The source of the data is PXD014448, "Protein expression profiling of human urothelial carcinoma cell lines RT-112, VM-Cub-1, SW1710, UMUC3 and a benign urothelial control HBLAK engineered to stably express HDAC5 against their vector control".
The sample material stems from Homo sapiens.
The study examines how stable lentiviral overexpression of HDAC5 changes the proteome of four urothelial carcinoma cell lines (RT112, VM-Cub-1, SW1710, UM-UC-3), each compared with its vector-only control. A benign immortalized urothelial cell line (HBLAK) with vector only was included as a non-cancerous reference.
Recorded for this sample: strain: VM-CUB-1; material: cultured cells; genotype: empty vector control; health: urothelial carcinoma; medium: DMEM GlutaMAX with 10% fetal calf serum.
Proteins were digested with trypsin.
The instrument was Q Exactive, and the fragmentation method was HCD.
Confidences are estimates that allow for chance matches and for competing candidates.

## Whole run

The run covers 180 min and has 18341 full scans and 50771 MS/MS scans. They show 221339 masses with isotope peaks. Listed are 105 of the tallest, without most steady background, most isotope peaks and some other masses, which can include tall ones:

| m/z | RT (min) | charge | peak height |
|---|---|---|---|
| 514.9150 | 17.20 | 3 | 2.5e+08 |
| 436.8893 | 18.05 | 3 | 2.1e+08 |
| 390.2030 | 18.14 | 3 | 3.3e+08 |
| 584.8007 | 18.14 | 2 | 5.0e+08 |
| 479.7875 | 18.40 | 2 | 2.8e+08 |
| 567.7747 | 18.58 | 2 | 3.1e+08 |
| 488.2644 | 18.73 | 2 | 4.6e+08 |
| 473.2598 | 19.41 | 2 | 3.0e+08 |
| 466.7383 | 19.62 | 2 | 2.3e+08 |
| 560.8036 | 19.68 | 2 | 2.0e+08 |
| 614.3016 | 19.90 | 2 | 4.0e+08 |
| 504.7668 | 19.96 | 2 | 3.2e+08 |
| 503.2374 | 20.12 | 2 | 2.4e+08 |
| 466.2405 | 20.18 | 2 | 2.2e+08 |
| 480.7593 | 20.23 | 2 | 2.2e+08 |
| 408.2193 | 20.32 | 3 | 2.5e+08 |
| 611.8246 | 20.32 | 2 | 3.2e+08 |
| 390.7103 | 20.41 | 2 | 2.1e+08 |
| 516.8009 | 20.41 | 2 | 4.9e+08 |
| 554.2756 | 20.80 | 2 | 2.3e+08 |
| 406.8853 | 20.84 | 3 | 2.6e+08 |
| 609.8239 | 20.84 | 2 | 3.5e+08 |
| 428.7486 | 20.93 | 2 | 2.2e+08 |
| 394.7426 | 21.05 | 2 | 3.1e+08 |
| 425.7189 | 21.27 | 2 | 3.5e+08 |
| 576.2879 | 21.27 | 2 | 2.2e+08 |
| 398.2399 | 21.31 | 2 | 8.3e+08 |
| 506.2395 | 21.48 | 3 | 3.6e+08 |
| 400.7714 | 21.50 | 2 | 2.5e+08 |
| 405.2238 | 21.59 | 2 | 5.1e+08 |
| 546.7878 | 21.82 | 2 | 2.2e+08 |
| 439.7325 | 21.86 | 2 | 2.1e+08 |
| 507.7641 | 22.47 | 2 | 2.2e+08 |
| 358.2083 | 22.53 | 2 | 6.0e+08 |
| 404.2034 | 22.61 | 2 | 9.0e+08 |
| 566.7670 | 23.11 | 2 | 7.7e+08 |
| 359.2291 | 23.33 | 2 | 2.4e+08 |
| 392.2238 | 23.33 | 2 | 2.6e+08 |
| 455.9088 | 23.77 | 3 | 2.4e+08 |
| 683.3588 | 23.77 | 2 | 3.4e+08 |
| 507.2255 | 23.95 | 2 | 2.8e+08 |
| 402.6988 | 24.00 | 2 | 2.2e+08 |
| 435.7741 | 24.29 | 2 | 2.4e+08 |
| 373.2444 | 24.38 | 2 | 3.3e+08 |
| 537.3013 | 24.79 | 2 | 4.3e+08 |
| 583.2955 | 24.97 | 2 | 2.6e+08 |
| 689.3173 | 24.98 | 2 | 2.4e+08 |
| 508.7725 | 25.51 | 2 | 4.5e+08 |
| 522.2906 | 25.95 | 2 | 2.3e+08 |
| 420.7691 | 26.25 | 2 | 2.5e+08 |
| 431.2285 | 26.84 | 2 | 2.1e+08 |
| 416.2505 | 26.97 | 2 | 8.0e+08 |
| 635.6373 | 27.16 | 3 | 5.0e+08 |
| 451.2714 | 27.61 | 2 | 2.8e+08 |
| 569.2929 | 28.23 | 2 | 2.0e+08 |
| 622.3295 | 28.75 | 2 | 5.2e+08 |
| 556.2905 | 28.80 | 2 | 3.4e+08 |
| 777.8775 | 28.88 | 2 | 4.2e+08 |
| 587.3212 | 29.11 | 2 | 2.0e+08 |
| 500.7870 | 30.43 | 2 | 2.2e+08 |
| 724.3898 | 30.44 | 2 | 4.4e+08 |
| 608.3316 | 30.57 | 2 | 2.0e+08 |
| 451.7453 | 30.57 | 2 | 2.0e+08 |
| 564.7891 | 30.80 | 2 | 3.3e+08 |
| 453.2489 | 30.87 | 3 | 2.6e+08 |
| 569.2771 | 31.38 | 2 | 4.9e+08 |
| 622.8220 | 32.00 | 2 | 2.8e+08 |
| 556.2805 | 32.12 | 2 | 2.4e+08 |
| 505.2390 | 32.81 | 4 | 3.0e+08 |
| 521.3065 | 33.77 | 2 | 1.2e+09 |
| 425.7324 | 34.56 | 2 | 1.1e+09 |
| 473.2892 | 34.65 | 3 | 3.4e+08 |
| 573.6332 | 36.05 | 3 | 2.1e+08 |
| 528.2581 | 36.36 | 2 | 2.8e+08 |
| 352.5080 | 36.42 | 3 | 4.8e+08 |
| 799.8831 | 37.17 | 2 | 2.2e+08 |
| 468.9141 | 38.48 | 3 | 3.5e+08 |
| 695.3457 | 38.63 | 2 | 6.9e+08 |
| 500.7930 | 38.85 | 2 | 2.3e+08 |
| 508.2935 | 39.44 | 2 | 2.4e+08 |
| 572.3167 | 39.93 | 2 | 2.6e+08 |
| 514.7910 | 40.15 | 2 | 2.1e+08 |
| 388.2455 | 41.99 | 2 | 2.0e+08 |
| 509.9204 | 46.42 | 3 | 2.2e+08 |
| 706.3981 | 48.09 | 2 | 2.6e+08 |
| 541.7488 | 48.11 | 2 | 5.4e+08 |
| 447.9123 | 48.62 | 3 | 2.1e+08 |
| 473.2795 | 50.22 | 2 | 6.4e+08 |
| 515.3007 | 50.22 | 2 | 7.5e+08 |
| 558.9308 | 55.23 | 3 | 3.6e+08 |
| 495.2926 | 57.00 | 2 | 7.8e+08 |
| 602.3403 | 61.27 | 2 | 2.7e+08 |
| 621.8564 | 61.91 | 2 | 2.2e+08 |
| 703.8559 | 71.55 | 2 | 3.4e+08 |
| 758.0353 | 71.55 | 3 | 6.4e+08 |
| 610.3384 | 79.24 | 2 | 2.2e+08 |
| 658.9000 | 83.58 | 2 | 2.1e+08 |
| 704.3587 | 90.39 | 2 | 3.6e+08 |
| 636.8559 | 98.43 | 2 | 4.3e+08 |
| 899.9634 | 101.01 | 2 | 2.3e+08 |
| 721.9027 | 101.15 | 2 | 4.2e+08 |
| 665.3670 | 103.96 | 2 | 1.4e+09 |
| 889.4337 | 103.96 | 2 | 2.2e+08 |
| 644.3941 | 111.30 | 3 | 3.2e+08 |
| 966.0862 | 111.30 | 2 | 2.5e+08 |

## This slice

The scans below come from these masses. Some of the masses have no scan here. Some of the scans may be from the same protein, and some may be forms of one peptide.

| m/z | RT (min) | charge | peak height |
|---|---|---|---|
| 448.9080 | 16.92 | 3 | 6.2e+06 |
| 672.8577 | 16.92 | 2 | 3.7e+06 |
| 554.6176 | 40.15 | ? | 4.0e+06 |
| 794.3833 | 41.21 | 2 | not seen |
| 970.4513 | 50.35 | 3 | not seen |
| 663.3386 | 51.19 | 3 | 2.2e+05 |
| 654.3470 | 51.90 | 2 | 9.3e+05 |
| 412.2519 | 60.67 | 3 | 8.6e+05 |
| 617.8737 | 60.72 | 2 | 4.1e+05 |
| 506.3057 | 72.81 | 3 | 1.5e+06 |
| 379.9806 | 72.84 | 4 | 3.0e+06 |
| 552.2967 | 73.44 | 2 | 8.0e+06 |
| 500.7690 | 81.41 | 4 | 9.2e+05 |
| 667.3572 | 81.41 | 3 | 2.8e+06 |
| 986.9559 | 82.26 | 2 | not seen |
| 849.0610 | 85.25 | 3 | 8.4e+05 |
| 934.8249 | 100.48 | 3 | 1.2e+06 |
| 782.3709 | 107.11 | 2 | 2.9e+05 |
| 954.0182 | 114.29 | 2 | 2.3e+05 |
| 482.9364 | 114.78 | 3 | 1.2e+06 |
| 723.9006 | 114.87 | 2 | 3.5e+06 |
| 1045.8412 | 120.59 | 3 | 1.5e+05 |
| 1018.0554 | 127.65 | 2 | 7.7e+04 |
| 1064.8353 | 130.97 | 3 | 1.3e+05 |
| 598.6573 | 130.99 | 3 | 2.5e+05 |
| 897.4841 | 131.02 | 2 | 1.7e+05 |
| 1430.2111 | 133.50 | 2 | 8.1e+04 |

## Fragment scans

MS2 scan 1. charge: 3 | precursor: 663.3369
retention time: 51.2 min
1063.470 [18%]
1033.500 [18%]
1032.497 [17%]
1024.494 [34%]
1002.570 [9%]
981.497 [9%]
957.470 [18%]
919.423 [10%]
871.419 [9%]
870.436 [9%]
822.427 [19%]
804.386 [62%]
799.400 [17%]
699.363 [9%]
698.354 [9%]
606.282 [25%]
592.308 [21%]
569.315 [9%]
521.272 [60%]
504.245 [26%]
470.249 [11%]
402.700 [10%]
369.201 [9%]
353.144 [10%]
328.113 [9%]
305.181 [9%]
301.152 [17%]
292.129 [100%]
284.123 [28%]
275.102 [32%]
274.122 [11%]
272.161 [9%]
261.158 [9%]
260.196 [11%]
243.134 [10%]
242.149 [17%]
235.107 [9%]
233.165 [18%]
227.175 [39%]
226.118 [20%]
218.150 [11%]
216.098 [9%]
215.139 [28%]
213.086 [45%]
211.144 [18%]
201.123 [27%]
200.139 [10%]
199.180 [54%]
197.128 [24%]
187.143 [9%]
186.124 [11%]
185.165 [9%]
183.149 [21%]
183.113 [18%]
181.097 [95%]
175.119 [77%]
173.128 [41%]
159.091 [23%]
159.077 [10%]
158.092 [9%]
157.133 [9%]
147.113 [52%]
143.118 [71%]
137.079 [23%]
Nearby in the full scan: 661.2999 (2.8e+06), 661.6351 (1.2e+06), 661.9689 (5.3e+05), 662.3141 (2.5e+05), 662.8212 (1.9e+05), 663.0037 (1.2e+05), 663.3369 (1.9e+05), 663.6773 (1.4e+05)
ID: ILLTC[Carbamidomethyl]SLNDSATEVTGHR as its M+1 isotope
Reliability: 98%
Source protein: Basigin (BSG, P35613)
Marked peaks:
158.09  y1-NH3
175.12  y1
199.18  a2
227.18  b2
369.20  y3
470.25  y4
569.32  y5
698.35  y6
699.36  y6 iso1
799.40  y7
870.44  y8
957.47  y9

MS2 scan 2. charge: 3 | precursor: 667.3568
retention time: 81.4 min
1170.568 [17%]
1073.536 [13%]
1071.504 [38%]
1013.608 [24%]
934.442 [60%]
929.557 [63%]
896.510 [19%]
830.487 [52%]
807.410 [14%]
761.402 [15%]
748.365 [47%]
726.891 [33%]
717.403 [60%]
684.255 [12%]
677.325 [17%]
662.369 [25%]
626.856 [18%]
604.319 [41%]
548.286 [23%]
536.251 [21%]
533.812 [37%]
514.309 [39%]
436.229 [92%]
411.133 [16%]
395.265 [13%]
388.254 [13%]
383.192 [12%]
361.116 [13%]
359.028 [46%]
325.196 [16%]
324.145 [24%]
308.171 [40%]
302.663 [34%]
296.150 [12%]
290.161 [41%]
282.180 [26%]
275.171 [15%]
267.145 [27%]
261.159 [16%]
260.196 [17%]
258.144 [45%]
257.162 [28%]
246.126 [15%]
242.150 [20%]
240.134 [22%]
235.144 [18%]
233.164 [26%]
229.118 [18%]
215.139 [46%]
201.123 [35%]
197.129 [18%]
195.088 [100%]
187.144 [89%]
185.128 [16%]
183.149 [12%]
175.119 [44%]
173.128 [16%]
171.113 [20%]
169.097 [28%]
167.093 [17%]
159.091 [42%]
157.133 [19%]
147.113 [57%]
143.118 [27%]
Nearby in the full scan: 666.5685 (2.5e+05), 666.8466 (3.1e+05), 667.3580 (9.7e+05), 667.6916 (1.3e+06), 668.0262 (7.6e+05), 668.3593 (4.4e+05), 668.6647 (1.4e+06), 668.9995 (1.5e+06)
ID: HGLQPALLVHWAEC[Carbamidomethyl]LQK
Reliability: 99%
Source protein: E3 SUMO-protein ligase RanBP2 (RANBP2, P49792)
Marked peaks:
143.12  int(GL-CO)
147.11  y1
157.13  int(AL-CO)
159.09  Imm-W
167.09  a2
169.10  int(PA)
171.11  int(GL)
185.13  int(AL)
195.09  b2
242.15  int(LQ)
257.16  y2-H2O
258.14  y2-NH3
267.15  b5++
275.17  y2
282.18  int(PAL)
290.16  b3-H2O
296.15  int(HW-CO)
302.66  b6++
308.17  b3
324.15  int(HW)
361.12  int(AEC[Carbamidomethyl])
388.25  y3
395.27  int(PALL)
436.23  b4
533.81  b10++
536.25  y8++
548.29  y4
604.32  b6
626.86  b11++
662.37  b12++
677.33  y5
717.40  b7
726.89  b13++
748.37  y6
830.49  b8
929.56  b9
934.44  y7
1071.50  y8
1170.57  y9

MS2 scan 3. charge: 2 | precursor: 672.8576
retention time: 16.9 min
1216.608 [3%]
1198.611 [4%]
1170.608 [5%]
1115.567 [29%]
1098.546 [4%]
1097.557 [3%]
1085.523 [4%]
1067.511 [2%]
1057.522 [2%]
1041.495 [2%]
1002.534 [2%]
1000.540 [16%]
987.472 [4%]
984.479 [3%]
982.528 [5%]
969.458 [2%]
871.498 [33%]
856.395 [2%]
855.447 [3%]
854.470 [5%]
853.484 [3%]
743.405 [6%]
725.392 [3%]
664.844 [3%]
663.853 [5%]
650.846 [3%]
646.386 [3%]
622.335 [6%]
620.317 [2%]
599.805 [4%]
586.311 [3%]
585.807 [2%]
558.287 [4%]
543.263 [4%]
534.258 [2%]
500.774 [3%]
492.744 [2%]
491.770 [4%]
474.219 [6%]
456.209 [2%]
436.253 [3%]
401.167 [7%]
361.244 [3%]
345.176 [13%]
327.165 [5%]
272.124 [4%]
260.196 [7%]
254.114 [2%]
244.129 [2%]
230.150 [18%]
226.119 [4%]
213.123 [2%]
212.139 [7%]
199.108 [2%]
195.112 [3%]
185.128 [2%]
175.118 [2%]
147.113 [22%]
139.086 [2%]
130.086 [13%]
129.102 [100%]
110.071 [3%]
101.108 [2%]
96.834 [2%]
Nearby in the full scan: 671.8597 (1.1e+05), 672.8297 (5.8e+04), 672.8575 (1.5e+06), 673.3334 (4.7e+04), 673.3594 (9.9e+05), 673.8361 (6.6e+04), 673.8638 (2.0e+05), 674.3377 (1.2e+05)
ID: TKDEPQRETLK
Reliability: 99%
Source protein: CD9 antigen (CD9, P21926)
Marked peaks:
101.11  Imm-K
129.10  y1-H2O
130.09  y1-NH3
147.11  y1
212.14  b2-H2O
213.12  b2-NH3
226.12  int(PQ)
230.15  b2
244.13  int(KD)
260.20  y2
327.17  b3-H2O
345.18  b3
361.24  y3
436.25  y7++
456.21  b4-H2O
474.22  b4
491.77  y8-H2O++
492.74  b8++
500.77  y8++
534.26  b9-H2O++
543.26  b9++
558.29  y9++
599.81  b10++
622.34  y10++
646.39  y5
663.85  precursor-H2O++
725.39  int(PQRETL)
853.48  y7-H2O
854.47  y7-NH3
871.50  y7
982.53  y8-H2O
984.48  b8
1000.54  y8
1057.52  a9
1067.51  b9-H2O
1085.52  b9
1097.56  y9-H2O
1098.55  y9-NH3
1115.57  y9
1170.61  a10
1198.61  b10

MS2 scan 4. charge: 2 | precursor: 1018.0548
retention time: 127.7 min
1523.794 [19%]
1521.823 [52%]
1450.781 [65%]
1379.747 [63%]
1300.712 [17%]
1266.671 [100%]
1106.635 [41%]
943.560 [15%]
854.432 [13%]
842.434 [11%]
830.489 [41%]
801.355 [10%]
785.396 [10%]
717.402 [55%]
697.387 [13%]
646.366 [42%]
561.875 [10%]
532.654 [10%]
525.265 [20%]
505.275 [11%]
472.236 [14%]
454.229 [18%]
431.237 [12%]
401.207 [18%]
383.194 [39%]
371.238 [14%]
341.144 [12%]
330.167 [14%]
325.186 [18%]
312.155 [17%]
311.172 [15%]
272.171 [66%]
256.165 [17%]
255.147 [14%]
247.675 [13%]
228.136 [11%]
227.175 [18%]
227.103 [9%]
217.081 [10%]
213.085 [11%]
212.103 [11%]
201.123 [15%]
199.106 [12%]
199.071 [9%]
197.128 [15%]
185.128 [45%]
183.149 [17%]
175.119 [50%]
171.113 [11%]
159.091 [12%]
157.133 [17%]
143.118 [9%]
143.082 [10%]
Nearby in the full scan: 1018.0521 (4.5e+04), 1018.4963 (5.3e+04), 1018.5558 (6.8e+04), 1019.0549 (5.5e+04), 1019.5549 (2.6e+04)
ID: ALSELAALC[Carbamidomethyl]YLIAFQVPR
Reliability: 99%
Source protein: E3 SUMO-protein ligase RanBP2 (RANBP2, P49792) (or a close relative)
Marked peaks:
143.08  int(AA)
157.13  a2
175.12  y1
185.13  b2
197.13  int(VP)
199.07  int(SE-H2O)
201.12  int(LS)
217.08  int(SE)
227.18  int(LI)
228.14  int(QV)
255.15  y2-NH3
256.17  int(LAA)
272.17  y2
312.16  int(LSE-H2O)
325.19  int(QVP)
330.17  int(LSE)
371.24  y3
383.19  b4-H2O
401.21  b4
646.37  y5
717.40  y6
830.49  y7
943.56  y8
1106.64  y9
1266.67  y10
1300.71  b12-H2O
1379.75  y11
1450.78  y12
1521.82  y13

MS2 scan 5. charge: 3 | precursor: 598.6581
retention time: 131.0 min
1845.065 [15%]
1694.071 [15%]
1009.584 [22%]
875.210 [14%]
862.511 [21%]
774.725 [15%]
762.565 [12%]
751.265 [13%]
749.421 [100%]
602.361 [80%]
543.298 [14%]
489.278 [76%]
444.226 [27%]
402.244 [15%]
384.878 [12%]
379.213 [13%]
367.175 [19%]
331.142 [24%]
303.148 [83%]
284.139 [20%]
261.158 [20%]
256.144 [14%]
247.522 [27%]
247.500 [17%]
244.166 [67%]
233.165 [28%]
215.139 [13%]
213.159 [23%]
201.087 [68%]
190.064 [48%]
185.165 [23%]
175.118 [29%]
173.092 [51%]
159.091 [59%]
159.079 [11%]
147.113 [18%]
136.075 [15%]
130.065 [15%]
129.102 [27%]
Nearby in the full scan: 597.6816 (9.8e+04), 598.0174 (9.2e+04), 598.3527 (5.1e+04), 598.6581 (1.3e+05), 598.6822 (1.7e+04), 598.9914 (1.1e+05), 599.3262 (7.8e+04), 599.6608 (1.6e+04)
ID: AESPWTIFLFLSNLR
Reliability: 99%
Source protein: Torsin-3A (TOR3A, Q9H497)
Marked peaks:
159.09  Imm-W
173.09  a2
175.12  y1
201.09  b2
215.14  int(TI)
233.17  int(IF-CO)
256.14  int(PW-CO)
261.16  int(IF)
284.14  int(PW)
402.24  y3
489.28  y4
602.36  y5
749.42  y6
862.51  y7
1009.58  y8

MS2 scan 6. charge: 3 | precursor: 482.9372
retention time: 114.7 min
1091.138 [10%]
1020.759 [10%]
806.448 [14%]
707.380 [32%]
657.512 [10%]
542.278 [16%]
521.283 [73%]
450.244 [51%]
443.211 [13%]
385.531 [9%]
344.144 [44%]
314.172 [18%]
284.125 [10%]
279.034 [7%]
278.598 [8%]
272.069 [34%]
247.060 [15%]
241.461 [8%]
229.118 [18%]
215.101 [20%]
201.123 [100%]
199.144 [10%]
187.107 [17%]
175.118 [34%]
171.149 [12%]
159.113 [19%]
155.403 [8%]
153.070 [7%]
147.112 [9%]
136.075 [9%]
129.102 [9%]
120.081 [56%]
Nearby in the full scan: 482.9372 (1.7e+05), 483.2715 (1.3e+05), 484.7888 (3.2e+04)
ID: DLDVVVVSVAGAFR
Reliability: 99%
Source protein: Atlastin-3 (ATL3, Q6DD88)
Marked peaks:
120.08  Imm-F
159.11  int(VS-CO)
171.15  int(VV-CO)
175.12  y1
187.11  int(VS)
199.14  int(VV)
201.12  a2
215.10  int(DV)
229.12  b2
314.17  int(DVV)
344.14  b3
443.21  b4
450.24  y4
521.28  y5
542.28  b5
707.38  y7
806.45  y8

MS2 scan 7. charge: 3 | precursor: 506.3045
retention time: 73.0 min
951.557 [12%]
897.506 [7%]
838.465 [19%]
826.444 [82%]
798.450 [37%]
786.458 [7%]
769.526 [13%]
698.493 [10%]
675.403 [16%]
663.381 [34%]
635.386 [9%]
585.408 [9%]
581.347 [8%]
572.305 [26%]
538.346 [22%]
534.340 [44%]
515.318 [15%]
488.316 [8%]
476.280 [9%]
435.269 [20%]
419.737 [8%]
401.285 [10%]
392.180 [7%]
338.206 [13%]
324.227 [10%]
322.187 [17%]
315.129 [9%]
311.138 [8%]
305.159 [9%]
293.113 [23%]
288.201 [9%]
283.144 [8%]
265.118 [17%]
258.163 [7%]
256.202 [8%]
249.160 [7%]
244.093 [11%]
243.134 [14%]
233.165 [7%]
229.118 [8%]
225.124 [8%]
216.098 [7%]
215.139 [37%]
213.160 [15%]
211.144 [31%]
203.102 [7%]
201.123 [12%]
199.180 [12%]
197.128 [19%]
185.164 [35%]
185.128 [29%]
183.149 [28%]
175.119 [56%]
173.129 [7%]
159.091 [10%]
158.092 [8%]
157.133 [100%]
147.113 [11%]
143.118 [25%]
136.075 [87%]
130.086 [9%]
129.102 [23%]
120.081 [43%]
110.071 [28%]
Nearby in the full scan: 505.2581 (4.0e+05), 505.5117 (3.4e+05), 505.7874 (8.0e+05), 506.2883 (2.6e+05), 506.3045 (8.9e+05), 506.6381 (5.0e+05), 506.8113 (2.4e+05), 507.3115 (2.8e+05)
ID: ELLPLIYHHLLR
Reliability: 99%
Source protein: Treacle protein (TCOF1, Q13428)
Marked peaks:
110.07  Imm-H
136.08  Imm-Y
158.09  y1-NH3
175.12  y1
215.14  a2
225.12  b2-H2O
243.13  b2
288.20  y2
324.23  int(LLP)
338.21  y5++
401.29  y3
419.74  y6++
476.28  y7++
538.35  y4
581.35  y9++
675.40  y5
838.47  y6
951.56  y7
Likely co-fragmented peptide: AIYEVLFR, charge 2, m/z 505.79; its peaks: b2 185.13, y2 322.19, y3 435.27, y4 534.34, y5 663.38, y6 826.44

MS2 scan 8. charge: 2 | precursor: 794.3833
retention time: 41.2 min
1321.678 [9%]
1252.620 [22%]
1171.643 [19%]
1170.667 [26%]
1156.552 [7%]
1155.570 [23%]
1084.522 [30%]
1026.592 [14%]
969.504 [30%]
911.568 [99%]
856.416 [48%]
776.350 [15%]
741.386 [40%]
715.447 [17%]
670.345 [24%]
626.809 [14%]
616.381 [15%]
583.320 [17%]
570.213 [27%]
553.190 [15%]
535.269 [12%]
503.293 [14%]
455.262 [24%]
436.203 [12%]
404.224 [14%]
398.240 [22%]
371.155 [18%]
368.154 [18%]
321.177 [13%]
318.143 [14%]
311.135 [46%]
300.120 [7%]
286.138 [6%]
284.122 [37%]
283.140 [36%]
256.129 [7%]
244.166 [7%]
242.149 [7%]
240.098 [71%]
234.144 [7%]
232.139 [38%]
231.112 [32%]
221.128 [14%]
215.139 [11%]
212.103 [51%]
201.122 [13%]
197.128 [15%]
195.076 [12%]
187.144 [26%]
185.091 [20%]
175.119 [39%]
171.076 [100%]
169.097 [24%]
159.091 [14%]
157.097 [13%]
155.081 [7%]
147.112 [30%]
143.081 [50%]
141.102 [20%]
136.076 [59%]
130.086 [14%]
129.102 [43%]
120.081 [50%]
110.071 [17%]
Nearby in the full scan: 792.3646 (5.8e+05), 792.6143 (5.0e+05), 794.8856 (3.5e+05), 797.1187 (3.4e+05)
ID: FTSPADLDASGAGPGPK
Reliability: 99%
Source protein: Guanine nucleotide exchange factor VAV2 (VAV2, P52735)
Marked peaks:
120.08  Imm-F
129.10  y1-H2O
130.09  y1-NH3
147.11  y1
212.10  int(GPG)
221.13  a2
231.11  b2-H2O
244.17  y2
256.13  int(SPA)
283.14  int(GAGP)
284.12  int(PAD)
286.14  int(TSP)
318.14  b3-H2O
371.16  int(SPAD)
398.24  y4
455.26  y5
583.32  y7
626.81  y14++
670.35  y8
741.39  y9
856.42  y10
969.50  y11
1084.52  y12
1155.57  y13
1252.62  y14

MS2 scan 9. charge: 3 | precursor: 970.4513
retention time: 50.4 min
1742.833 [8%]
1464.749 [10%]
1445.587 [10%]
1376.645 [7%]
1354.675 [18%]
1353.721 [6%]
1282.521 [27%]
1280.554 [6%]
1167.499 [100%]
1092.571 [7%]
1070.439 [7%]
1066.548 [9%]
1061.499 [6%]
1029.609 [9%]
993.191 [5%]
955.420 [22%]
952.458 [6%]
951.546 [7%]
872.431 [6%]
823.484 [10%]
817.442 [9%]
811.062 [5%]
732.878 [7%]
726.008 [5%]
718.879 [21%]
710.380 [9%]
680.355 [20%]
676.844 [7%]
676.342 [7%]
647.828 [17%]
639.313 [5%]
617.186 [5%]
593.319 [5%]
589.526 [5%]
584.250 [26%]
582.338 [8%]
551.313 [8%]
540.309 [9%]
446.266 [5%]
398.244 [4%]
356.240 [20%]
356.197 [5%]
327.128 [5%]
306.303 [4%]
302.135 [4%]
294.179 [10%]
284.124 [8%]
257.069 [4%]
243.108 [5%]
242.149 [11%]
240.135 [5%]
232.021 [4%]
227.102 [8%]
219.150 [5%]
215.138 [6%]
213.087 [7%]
ID: RAKPEGALQNNDGLYDPDC[Carbamidomethyl]DESGLFK
Reliability: 99%
Source protein: Epithelial cell adhesion molecule (EPCAM, P16422)
Marked peaks:
213.09  int(DP)
227.10  int(PE)
242.15  int(LQ)
243.11  int(QN)
284.12  int(PEG)
294.18  y2
356.24  b3
551.31  y5
582.34  b5
584.25  y10++
617.19  int(PDC[Carbamidomethyl]DE)
639.31  b12-NH3++
647.83  b12++
676.34  b13++
676.84  b13++ iso1
680.36  y6
732.88  b14++
823.48  b8
951.55  b9
955.42  y8
1070.44  y9
1167.50  y10
1282.52  y11
1445.59  y12
1464.75  b14
1742.83  b16

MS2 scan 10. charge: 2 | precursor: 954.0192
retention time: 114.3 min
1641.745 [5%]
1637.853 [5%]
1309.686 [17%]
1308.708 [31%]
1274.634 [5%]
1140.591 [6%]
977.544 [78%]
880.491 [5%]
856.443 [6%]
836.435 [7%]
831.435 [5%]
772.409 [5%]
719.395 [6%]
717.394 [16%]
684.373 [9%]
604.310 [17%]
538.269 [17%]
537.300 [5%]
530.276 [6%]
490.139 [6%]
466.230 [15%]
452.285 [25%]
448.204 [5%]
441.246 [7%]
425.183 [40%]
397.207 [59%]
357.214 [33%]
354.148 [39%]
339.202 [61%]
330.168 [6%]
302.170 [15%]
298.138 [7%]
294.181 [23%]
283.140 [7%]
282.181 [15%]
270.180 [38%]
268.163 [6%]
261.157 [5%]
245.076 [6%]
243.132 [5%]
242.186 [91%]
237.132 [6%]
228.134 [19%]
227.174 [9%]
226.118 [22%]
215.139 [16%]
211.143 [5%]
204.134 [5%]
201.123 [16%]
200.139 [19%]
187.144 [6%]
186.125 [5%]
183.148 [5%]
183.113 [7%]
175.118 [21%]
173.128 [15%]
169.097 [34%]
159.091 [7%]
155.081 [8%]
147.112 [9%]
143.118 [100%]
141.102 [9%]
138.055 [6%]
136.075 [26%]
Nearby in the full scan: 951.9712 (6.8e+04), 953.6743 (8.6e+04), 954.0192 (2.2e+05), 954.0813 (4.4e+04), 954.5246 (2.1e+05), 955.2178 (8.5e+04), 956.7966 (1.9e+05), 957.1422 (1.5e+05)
ID: [Carbamidomethyl]-IVSLEPAYPPVFYLNK
Reliability: 70%
Source protein: Desmoglein-2 (DSG2, Q14126), if the peptide is right
Marked peaks:
136.08  Imm-Y
141.10  int(PA-CO)
143.12  a1
147.11  y1
169.10  int(PA)
173.13  int(SL-CO)
183.11  int(SL-H2O)
200.14  int(LN-CO)
201.12  int(SL)
215.14  int(LE-CO)
228.13  int(LN)
242.19  a2
243.13  int(LE)
261.16  y2
270.18  b2
294.18  int(PPV)
298.14  int(EPA)
339.20  b3-H2O
357.21  b3
441.25  int(PPVF)
452.29  b4-H2O
537.30  y4
604.31  int(PPVFY)
684.37  y5
717.39  int(PPVFYL)
880.49  y7
977.54  y8
1140.59  y9
1308.71  y11
1637.85  y14

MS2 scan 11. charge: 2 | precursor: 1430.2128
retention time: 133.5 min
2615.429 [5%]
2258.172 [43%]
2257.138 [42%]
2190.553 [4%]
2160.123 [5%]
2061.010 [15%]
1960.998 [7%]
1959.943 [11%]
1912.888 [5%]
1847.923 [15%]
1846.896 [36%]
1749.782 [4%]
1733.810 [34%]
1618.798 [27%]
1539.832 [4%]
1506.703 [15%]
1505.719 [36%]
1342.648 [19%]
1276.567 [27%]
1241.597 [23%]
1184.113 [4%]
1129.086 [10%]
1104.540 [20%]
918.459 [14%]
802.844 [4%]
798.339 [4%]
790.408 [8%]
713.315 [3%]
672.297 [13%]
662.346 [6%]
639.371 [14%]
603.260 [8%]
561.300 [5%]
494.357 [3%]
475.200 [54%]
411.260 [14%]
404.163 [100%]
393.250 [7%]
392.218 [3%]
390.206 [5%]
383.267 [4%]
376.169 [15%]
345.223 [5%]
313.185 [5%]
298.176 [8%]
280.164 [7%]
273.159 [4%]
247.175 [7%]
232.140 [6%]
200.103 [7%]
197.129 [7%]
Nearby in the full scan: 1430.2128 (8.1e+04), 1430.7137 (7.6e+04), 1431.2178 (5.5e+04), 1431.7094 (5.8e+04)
ID: C[Pyro-carbamidomethyl]FLAQPVTLLDIYTHWQQTSELGR
Reliability: 70%
Source protein: Treacle protein (TCOF1, Q13428), if the peptide is right
Marked peaks:
197.13  int(PV)
200.10  int(AQ)
232.14  y2
280.16  int(PVT-H2O)
298.18  int(PVT)
313.19  int(LAQ)
345.22  y3
376.17  a3
404.16  b3
411.26  int(PVTL)
475.20  b4
561.30  y5
603.26  b5
639.37  int(PVTLLD)
662.35  y6
790.41  y7
918.46  y8
1104.54  y9
1129.09  y19++
1184.11  y20-H2O++
1241.60  y10
1342.65  y11
1505.72  y12
1618.80  b14
1733.81  y14
1846.90  y15
2061.01  y17
2160.12  y18
2257.14  y19

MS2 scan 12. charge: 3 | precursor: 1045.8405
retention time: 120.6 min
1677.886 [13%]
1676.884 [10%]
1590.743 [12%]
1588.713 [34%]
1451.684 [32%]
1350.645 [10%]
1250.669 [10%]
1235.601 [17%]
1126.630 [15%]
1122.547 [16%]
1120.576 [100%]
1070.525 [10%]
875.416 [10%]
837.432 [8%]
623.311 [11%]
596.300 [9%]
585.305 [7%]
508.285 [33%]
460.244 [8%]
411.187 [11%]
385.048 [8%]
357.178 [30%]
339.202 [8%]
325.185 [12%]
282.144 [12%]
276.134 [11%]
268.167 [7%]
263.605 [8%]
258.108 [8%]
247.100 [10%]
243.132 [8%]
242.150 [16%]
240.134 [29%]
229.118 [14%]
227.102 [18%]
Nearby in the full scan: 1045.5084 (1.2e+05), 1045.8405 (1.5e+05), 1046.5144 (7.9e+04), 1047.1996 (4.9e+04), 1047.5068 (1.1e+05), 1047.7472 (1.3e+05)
ID: DLQKEIYDDLQALHTDDPLTWDYVAR as its M+2 isotope
Reliability: 85%
Source protein: U3 small nucleolar RNA-associated protein 6 homolog (UTP6, Q9NYH9)
Marked peaks:
229.12  b2
242.15  int(LQ)
243.13  int(EI)
357.18  b3
508.29  y4
596.30  b5-H2O
623.31  y5
1120.58  y9
1122.55  y19++
1235.60  y10
1350.65  y11
1451.68  y12
1588.71  y13

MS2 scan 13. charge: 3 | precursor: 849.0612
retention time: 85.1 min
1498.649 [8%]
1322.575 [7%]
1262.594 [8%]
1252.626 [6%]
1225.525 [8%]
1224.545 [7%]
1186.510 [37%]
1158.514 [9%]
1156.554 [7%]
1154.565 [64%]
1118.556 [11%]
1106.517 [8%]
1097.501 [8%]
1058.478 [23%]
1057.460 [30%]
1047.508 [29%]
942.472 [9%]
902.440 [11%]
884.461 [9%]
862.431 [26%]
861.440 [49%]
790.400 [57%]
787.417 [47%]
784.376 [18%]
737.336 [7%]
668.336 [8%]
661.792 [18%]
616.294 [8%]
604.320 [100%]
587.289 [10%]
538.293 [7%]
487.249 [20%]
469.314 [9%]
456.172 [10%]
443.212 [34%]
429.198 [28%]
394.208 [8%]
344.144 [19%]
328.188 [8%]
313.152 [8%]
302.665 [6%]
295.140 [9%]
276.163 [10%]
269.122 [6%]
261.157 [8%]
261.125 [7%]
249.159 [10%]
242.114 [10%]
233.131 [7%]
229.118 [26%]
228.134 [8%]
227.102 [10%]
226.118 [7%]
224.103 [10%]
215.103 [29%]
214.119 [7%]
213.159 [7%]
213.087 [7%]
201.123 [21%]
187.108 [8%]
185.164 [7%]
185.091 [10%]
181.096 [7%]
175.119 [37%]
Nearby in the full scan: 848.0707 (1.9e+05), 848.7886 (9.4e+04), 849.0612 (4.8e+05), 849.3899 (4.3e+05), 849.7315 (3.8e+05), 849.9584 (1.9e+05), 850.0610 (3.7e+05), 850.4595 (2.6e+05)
ID: GASRPWEGTDEPGSAWAWPGFQR
Reliability: 90%
Source protein: Torsin-3A (TOR3A, Q9H497)
Marked peaks:
175.12  y1
224.10  int(PGS-H2O)
227.10  int(EP)
242.11  int(PGS)
302.67  y5++
313.15  int(PGSA)
587.29  y5-NH3
604.32  y5
661.79  b13-H2O++
784.38  b7
790.40  y6
861.44  y7
1047.51  y8
1057.46  b10
1118.56  y9
1156.55  y20-H2O++
1158.51  a11
1186.51  b11
1262.59  y11
1322.58  b13-H2O
1498.65  b15

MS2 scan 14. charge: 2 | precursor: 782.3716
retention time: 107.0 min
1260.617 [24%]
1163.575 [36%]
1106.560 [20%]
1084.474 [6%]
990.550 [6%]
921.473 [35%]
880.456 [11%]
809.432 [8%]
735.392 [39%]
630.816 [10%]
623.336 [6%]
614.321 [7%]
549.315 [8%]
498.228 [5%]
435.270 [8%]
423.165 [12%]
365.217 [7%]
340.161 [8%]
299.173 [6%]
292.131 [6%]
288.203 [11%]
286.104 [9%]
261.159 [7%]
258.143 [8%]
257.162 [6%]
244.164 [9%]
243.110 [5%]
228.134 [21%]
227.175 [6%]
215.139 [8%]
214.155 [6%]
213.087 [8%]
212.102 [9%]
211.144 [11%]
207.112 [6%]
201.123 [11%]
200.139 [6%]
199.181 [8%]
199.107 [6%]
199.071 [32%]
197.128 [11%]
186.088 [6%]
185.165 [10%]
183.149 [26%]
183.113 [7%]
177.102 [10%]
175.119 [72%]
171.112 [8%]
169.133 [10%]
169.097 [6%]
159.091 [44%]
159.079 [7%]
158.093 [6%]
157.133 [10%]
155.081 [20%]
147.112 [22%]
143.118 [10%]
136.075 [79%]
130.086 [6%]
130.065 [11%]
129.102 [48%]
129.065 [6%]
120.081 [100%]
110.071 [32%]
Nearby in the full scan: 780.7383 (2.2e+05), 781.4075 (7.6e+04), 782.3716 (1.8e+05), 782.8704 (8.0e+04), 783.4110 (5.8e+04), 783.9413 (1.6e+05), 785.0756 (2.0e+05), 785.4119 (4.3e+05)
ID: DTSPGGQWWNFLR
Reliability: 99%
Source protein: Ephrin type-A receptor 1 (EPHA1, P21709)
Marked peaks:
120.08  Imm-F
155.08  int(PG)
158.09  y1-NH3
159.09  Imm-W
175.12  y1
186.09  int(GQ)
199.07  b2-H2O
212.10  int(PGG)
243.11  int(GGQ)
261.16  int(FL)
286.10  b3-H2O
288.20  y2
340.16  int(PGGQ)
435.27  y3
549.32  y4
630.82  y10++
735.39  y5
921.47  y6
1106.56  y8
1163.58  y9
1260.62  y10

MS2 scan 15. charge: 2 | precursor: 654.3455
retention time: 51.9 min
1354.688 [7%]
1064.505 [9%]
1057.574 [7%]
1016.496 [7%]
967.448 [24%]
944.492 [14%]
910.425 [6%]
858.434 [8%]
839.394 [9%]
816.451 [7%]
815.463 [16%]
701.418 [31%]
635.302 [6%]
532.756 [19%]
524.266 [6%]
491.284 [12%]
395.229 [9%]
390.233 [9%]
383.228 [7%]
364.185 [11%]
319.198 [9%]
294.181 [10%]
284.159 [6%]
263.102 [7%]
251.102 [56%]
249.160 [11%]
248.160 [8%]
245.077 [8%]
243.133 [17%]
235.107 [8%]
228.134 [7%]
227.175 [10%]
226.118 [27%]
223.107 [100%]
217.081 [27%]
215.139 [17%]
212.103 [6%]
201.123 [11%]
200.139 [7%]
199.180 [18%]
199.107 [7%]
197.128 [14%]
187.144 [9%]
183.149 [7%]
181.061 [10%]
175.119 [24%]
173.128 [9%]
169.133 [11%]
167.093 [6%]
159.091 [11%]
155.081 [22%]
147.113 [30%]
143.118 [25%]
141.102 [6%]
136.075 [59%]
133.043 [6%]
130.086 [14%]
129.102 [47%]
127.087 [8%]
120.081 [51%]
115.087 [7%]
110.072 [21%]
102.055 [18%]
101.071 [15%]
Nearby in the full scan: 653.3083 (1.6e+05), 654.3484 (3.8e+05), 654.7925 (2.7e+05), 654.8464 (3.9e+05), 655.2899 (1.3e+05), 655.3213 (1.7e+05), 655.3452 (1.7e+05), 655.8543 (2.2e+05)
ID: SYLENPLTAATK
Reliability: 99%
Source protein: Grainyhead-like protein 2 homolog (GRHL2, Q6ISB3)
Marked peaks:
102.06  Imm-E
129.10  y1-H2O
130.09  y1-NH3
136.08  Imm-Y
147.11  y1
223.11  a2
248.16  y2
251.10  b2
319.20  y3
364.19  b3
383.23  int(PLTA)
390.23  y4
491.28  y5
701.42  y7
815.46  y8
944.49  y9
1057.57  y10
Likely co-fragmented peptide: DEPGAWEETFK, charge 2, m/z 654.79; its peaks: b2 245.08, y2 294.18, y3 395.23, y6 839.39, y7 910.43, y8 967.45, y9 1064.51

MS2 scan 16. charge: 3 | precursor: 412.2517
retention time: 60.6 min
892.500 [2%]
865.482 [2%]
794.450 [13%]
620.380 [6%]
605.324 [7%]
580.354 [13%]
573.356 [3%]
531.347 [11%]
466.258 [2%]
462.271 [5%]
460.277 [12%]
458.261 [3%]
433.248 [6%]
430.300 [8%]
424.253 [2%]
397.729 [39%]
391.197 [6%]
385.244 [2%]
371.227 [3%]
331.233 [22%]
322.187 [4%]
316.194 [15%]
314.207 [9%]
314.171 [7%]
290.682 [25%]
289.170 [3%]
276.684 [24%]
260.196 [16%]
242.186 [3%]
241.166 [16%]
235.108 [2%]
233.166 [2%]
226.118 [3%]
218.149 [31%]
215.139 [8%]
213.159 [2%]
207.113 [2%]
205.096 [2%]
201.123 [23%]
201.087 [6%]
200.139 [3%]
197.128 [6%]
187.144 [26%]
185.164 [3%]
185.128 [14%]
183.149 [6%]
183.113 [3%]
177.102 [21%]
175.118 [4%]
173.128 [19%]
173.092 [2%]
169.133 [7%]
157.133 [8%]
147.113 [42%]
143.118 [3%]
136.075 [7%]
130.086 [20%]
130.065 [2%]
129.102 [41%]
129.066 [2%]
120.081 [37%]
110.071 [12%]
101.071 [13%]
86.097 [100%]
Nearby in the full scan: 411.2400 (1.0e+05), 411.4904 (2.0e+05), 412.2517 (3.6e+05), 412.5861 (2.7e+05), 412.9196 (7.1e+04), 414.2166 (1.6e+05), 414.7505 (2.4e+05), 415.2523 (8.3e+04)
ID: TLKDFVTVLAK
Reliability: 99%
Source protein: Sulfhydryl oxidase 2 (QSOX2, Q6ZRP7)
Marked peaks:
86.10  Imm-L/I
120.08  Imm-F
129.10  y1-H2O
130.09  y1-NH3
147.11  y1
157.13  int(LA-CO)
185.13  int(LA)
185.16  int(VL-CO)
187.14  a2
197.13  b2-H2O
200.14  y2-H2O
201.12  y2-NH3
213.16  int(VL)
215.14  b2
218.15  y2
242.19  int(LK)
314.21  y3-NH3
331.23  y3
385.24  int(TVLA)
391.20  int(KDF)
430.30  y4
458.26  b4
531.35  y5
605.32  b5

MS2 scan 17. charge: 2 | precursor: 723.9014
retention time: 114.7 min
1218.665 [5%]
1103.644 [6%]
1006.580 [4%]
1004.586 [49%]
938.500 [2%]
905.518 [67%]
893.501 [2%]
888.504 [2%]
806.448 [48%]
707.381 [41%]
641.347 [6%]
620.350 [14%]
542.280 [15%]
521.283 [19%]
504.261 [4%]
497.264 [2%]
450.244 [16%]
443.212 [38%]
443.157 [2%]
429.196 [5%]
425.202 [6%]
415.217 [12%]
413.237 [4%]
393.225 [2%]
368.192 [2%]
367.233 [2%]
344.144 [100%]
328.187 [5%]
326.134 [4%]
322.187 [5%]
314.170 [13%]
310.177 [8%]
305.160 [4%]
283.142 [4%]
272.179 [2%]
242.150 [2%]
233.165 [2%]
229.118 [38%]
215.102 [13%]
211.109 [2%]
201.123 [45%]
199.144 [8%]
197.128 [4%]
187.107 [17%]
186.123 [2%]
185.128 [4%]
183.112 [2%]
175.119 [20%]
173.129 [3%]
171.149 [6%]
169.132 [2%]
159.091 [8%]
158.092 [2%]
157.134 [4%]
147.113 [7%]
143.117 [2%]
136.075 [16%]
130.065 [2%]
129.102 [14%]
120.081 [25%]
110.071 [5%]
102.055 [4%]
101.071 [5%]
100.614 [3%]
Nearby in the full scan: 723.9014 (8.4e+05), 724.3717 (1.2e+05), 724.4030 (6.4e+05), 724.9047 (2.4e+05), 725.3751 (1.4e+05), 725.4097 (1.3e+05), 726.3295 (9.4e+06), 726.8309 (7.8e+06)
Same neutral mass as scan 6, at another charge and at about the same time. Recurring here: that scan's b3, b4, b5, y1, y4, y5, y7 and y8.
ID: DLDVVVVSVAGAFR
Reliability: 99%
Source protein: Atlastin-3 (ATL3, Q6DD88)
Marked peaks:
120.08  Imm-F
158.09  y1-NH3
171.15  int(VV-CO)
175.12  y1
187.11  int(VS)
199.14  int(VV)
201.12  a2
211.11  b2-H2O
215.10  int(DV)
229.12  b2
305.16  y2-NH3
314.17  int(DVV)
322.19  y2
326.13  b3-H2O
328.19  int(LDV)
344.14  b3
393.23  y3
413.24  int(DVVV)
415.22  a4
425.20  b4-H2O
443.21  b4
450.24  y4
521.28  y5
542.28  b5
620.35  y6
641.35  b6
707.38  y7
806.45  y8
905.52  y9
1004.59  y10
1103.64  y11

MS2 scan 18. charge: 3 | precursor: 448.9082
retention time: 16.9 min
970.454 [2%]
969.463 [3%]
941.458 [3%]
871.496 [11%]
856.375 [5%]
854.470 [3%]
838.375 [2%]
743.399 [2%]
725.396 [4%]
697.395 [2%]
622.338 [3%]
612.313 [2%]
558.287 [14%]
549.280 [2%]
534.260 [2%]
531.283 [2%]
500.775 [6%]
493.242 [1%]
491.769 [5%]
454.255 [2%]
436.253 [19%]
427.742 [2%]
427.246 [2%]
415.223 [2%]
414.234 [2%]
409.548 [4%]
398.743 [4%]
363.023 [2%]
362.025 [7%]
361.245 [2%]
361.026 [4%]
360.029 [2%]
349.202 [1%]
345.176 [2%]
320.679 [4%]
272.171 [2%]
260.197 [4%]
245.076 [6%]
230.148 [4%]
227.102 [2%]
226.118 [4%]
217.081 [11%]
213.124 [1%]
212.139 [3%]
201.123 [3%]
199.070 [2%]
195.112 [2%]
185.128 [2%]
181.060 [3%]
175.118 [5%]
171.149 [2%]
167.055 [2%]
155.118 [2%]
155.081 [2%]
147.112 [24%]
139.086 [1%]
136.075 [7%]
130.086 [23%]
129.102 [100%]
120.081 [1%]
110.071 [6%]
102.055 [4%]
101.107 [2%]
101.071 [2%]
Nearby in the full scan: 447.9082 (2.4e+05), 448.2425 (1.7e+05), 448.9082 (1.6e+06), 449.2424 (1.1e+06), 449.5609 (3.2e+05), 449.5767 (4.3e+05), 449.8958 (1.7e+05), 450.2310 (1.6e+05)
Same neutral mass as scan 3, at another charge and at about the same time. Recurring here: that scan's y1, y2, y3, y7, y7++, y8++, y9++ and y10++.
ID: TKDEPQRETLK
Reliability: 99%
Source protein: CD9 antigen (CD9, P21926)
Marked peaks:
101.07  Imm-Q
101.11  Imm-K
102.06  Imm-E
129.10  y1-H2O
130.09  y1-NH3
147.11  y1
212.14  b2-H2O
213.12  b2-NH3
230.15  b2
260.20  y2
345.18  b3
361.25  y3
415.22  y10+++
427.25  y7-H2O++
427.74  y7-NH3++
436.25  y7++
491.77  y8-H2O++
500.78  y8++
534.26  b9-H2O++
549.28  y9-H2O++
558.29  y9++
612.31  int(PQRET)
622.34  y10++
725.40  int(PQRETL)
854.47  y7-NH3
871.50  y7

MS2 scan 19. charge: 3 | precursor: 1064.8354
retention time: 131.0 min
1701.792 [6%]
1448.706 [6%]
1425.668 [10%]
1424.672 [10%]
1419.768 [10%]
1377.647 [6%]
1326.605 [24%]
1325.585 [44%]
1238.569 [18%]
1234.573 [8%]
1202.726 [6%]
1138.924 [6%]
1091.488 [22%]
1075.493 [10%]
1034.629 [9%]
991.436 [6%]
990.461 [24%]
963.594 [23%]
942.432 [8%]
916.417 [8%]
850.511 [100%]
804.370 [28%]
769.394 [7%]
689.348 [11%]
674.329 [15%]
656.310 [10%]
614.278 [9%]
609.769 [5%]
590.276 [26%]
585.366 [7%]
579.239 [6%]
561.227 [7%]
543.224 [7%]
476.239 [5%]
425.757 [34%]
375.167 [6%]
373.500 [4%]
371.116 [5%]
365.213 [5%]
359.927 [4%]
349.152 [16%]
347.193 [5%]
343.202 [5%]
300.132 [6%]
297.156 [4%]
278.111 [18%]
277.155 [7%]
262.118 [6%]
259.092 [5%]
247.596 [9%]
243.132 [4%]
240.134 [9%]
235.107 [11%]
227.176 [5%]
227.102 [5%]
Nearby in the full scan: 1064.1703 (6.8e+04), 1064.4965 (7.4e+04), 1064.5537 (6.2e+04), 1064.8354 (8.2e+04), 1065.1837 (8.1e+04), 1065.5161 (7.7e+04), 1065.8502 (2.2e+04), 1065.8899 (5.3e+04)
ID: ESFNTIGNIEEIAYNAVSFTWDVNEEAK as its M+2 isotope
Reliability: 85%
Source protein: Grainyhead-like protein 2 homolog (GRHL2, Q6ISB3)
Marked peaks:
347.19  y3
349.15  int(SFN)
476.24  y4
561.23  b5-H2O
579.24  b5
590.28  y5
689.35  y6
804.37  y7
990.46  y8
1091.49  y9
1234.57  b11
1238.57  y10
1325.59  y11
1424.67  y12
1425.67  y12 iso1

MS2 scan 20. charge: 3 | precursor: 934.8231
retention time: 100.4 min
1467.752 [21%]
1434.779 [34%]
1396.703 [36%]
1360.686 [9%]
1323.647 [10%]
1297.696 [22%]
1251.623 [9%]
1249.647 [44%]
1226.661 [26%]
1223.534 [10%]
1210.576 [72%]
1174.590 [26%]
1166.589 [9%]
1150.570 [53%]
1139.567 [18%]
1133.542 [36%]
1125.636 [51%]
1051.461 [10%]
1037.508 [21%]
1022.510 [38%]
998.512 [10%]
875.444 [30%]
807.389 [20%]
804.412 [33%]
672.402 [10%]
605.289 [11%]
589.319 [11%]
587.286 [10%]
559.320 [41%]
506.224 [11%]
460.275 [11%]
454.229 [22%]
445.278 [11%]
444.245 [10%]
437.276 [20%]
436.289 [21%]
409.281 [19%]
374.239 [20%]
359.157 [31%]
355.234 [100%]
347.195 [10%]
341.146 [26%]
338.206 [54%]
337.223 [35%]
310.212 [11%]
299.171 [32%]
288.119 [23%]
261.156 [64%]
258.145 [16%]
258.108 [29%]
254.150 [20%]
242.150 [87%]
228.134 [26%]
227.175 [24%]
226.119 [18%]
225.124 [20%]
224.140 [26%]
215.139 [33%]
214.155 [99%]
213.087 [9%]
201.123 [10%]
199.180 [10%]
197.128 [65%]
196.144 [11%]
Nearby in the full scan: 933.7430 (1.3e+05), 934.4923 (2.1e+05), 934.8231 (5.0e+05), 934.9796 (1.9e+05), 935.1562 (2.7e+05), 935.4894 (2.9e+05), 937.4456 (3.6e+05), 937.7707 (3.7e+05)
ID: QLLVAWQDQEGVHATPENLINALNK as its M+1 isotope
Reliability: 85%
Source protein: THO complex subunit 1 (THOC1, Q96FV9)
Marked peaks:
199.18  int(LL-CO)
214.16  a2
224.14  b2-H2O
225.12  b2-NH3
227.18  int(LL)
228.13  int(NL)
242.15  b2
258.11  int(QE)
261.16  y2
299.17  int(INA)
337.22  b3-H2O
338.21  b3-NH3
341.15  int(PEN)
355.23  b3
374.24  y3
436.29  b4-H2O
437.28  b4-NH3
445.28  y4
454.23  int(PENL)
559.32  y5
672.40  y6
1037.51  y19-NH3++
1125.64  y10
1174.59  y21++
1226.66  y11
1297.70  y12
1434.78  y13

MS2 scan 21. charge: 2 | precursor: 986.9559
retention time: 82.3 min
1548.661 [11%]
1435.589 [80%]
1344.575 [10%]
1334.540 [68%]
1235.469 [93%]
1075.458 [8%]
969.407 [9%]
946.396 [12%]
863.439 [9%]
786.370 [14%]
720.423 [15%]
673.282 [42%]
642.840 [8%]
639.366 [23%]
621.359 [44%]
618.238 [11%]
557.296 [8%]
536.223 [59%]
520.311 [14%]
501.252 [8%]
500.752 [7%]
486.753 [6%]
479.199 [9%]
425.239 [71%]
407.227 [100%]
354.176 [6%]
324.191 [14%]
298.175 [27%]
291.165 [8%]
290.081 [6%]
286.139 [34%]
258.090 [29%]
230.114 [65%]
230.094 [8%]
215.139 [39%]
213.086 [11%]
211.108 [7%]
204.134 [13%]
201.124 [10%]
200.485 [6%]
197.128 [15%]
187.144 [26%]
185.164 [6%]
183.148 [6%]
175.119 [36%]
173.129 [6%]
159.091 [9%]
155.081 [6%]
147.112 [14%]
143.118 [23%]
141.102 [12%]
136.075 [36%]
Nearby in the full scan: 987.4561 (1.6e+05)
ID: [Gln->pyro-Glu]-QVLTLTVC[Carbamidomethyl]EC[Carbamidomethyl]LHGSGC[Carbamidomethyl]R
Reliability: 99%
Source protein: Desmoglein-2 (DSG2, Q14126)
Marked peaks:
173.13  int(TV-CO)
175.12  y1
187.14  int(LT-CO)
197.13  int(LT-H2O)
201.12  int(TV)
211.11  b2
215.14  int(LT)
290.08  int(C[Carbamidomethyl]E)
324.19  b3
407.23  b4-H2O
425.24  b4
479.20  y4
520.31  b5-H2O
536.22  y5
618.24  y10++
621.36  b6-H2O
639.37  b6
673.28  y6
720.42  b7-H2O
786.37  y7
946.40  y8
1235.47  y10
1334.54  y11
1435.59  y12
1548.66  y13

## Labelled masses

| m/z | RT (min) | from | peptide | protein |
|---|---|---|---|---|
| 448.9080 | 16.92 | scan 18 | TKDEPQRETLK | CD9 |
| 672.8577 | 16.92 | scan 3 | TKDEPQRETLK | CD9 |
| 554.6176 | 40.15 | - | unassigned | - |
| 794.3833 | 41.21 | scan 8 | FTSPADLDASGAGPGPK | VAV2 |
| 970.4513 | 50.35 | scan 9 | RAKPEGALQNNDGLYDPDC[Carbamidomethyl]DESGLFK | EPCAM |
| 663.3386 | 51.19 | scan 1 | ILLTC[Carbamidomethyl]SLNDSATEVTGHR as its M+1 isotope | BSG |
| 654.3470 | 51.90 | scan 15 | SYLENPLTAATK | GRHL2 |
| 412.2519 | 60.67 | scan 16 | TLKDFVTVLAK | QSOX2 |
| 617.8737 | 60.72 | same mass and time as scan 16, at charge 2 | TLKDFVTVLAK | QSOX2 |
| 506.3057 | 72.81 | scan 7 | ELLPLIYHHLLR | TCOF1 |
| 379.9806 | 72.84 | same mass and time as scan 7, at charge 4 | ELLPLIYHHLLR | TCOF1 |
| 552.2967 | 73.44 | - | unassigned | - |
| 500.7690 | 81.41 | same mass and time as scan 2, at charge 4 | HGLQPALLVHWAEC[Carbamidomethyl]LQK | RANBP2 |
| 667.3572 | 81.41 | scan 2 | HGLQPALLVHWAEC[Carbamidomethyl]LQK | RANBP2 |
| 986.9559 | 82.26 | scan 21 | [Gln->pyro-Glu]-QVLTLTVC[Carbamidomethyl]EC[Carbamidomethyl]LHGSGC[Carbamidomethyl]R | DSG2 |
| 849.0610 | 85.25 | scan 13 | GASRPWEGTDEPGSAWAWPGFQR | TOR3A |
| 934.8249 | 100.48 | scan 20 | QLLVAWQDQEGVHATPENLINALNK as its M+1 isotope | THOC1 |
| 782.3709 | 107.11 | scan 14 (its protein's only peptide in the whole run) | DTSPGGQWWNFLR | EPHA1 (rests on one peptide) |
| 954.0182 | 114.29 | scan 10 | [Carbamidomethyl]-IVSLEPAYPPVFYLNK (uncertain) | DSG2, if the peptide is right |
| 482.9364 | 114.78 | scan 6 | DLDVVVVSVAGAFR | ATL3 |
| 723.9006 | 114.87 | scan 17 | DLDVVVVSVAGAFR | ATL3 |
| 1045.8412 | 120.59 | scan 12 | DLQKEIYDDLQALHTDDPLTWDYVAR as its M+2 isotope | UTP6 |
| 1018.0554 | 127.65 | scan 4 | ALSELAALC[Carbamidomethyl]YLIAFQVPR | RANBP2 (or a close relative) |
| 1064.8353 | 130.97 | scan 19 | ESFNTIGNIEEIAYNAVSFTWDVNEEAK as its M+2 isotope | GRHL2 |
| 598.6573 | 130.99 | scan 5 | AESPWTIFLFLSNLR | TOR3A |
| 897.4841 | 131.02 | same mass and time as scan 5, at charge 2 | AESPWTIFLFLSNLR | TOR3A |
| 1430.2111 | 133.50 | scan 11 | C[Pyro-carbamidomethyl]FLAQPVTLLDIYTHWQQTSELGR (uncertain) | TCOF1, if the peptide is right |

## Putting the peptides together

- Scans 2 and 4: 2 peptides of E3 SUMO-protein ligase RanBP2 (RANBP2, P49792). These scans cover residues 311-328 and 568-584 of its 3224 residues. 1 of the peptides could also come from a close relative.
- Scans 5 and 13: 2 peptides of Torsin-3A (TOR3A, Q9H497). These scans cover residues 25-47 and 262-276 of its 397 residues.
- Scans 15 and 19: 2 peptides of Grainyhead-like protein 2 homolog (GRHL2, Q6ISB3). These scans cover residues 38-49 and 339-366 of its 625 residues.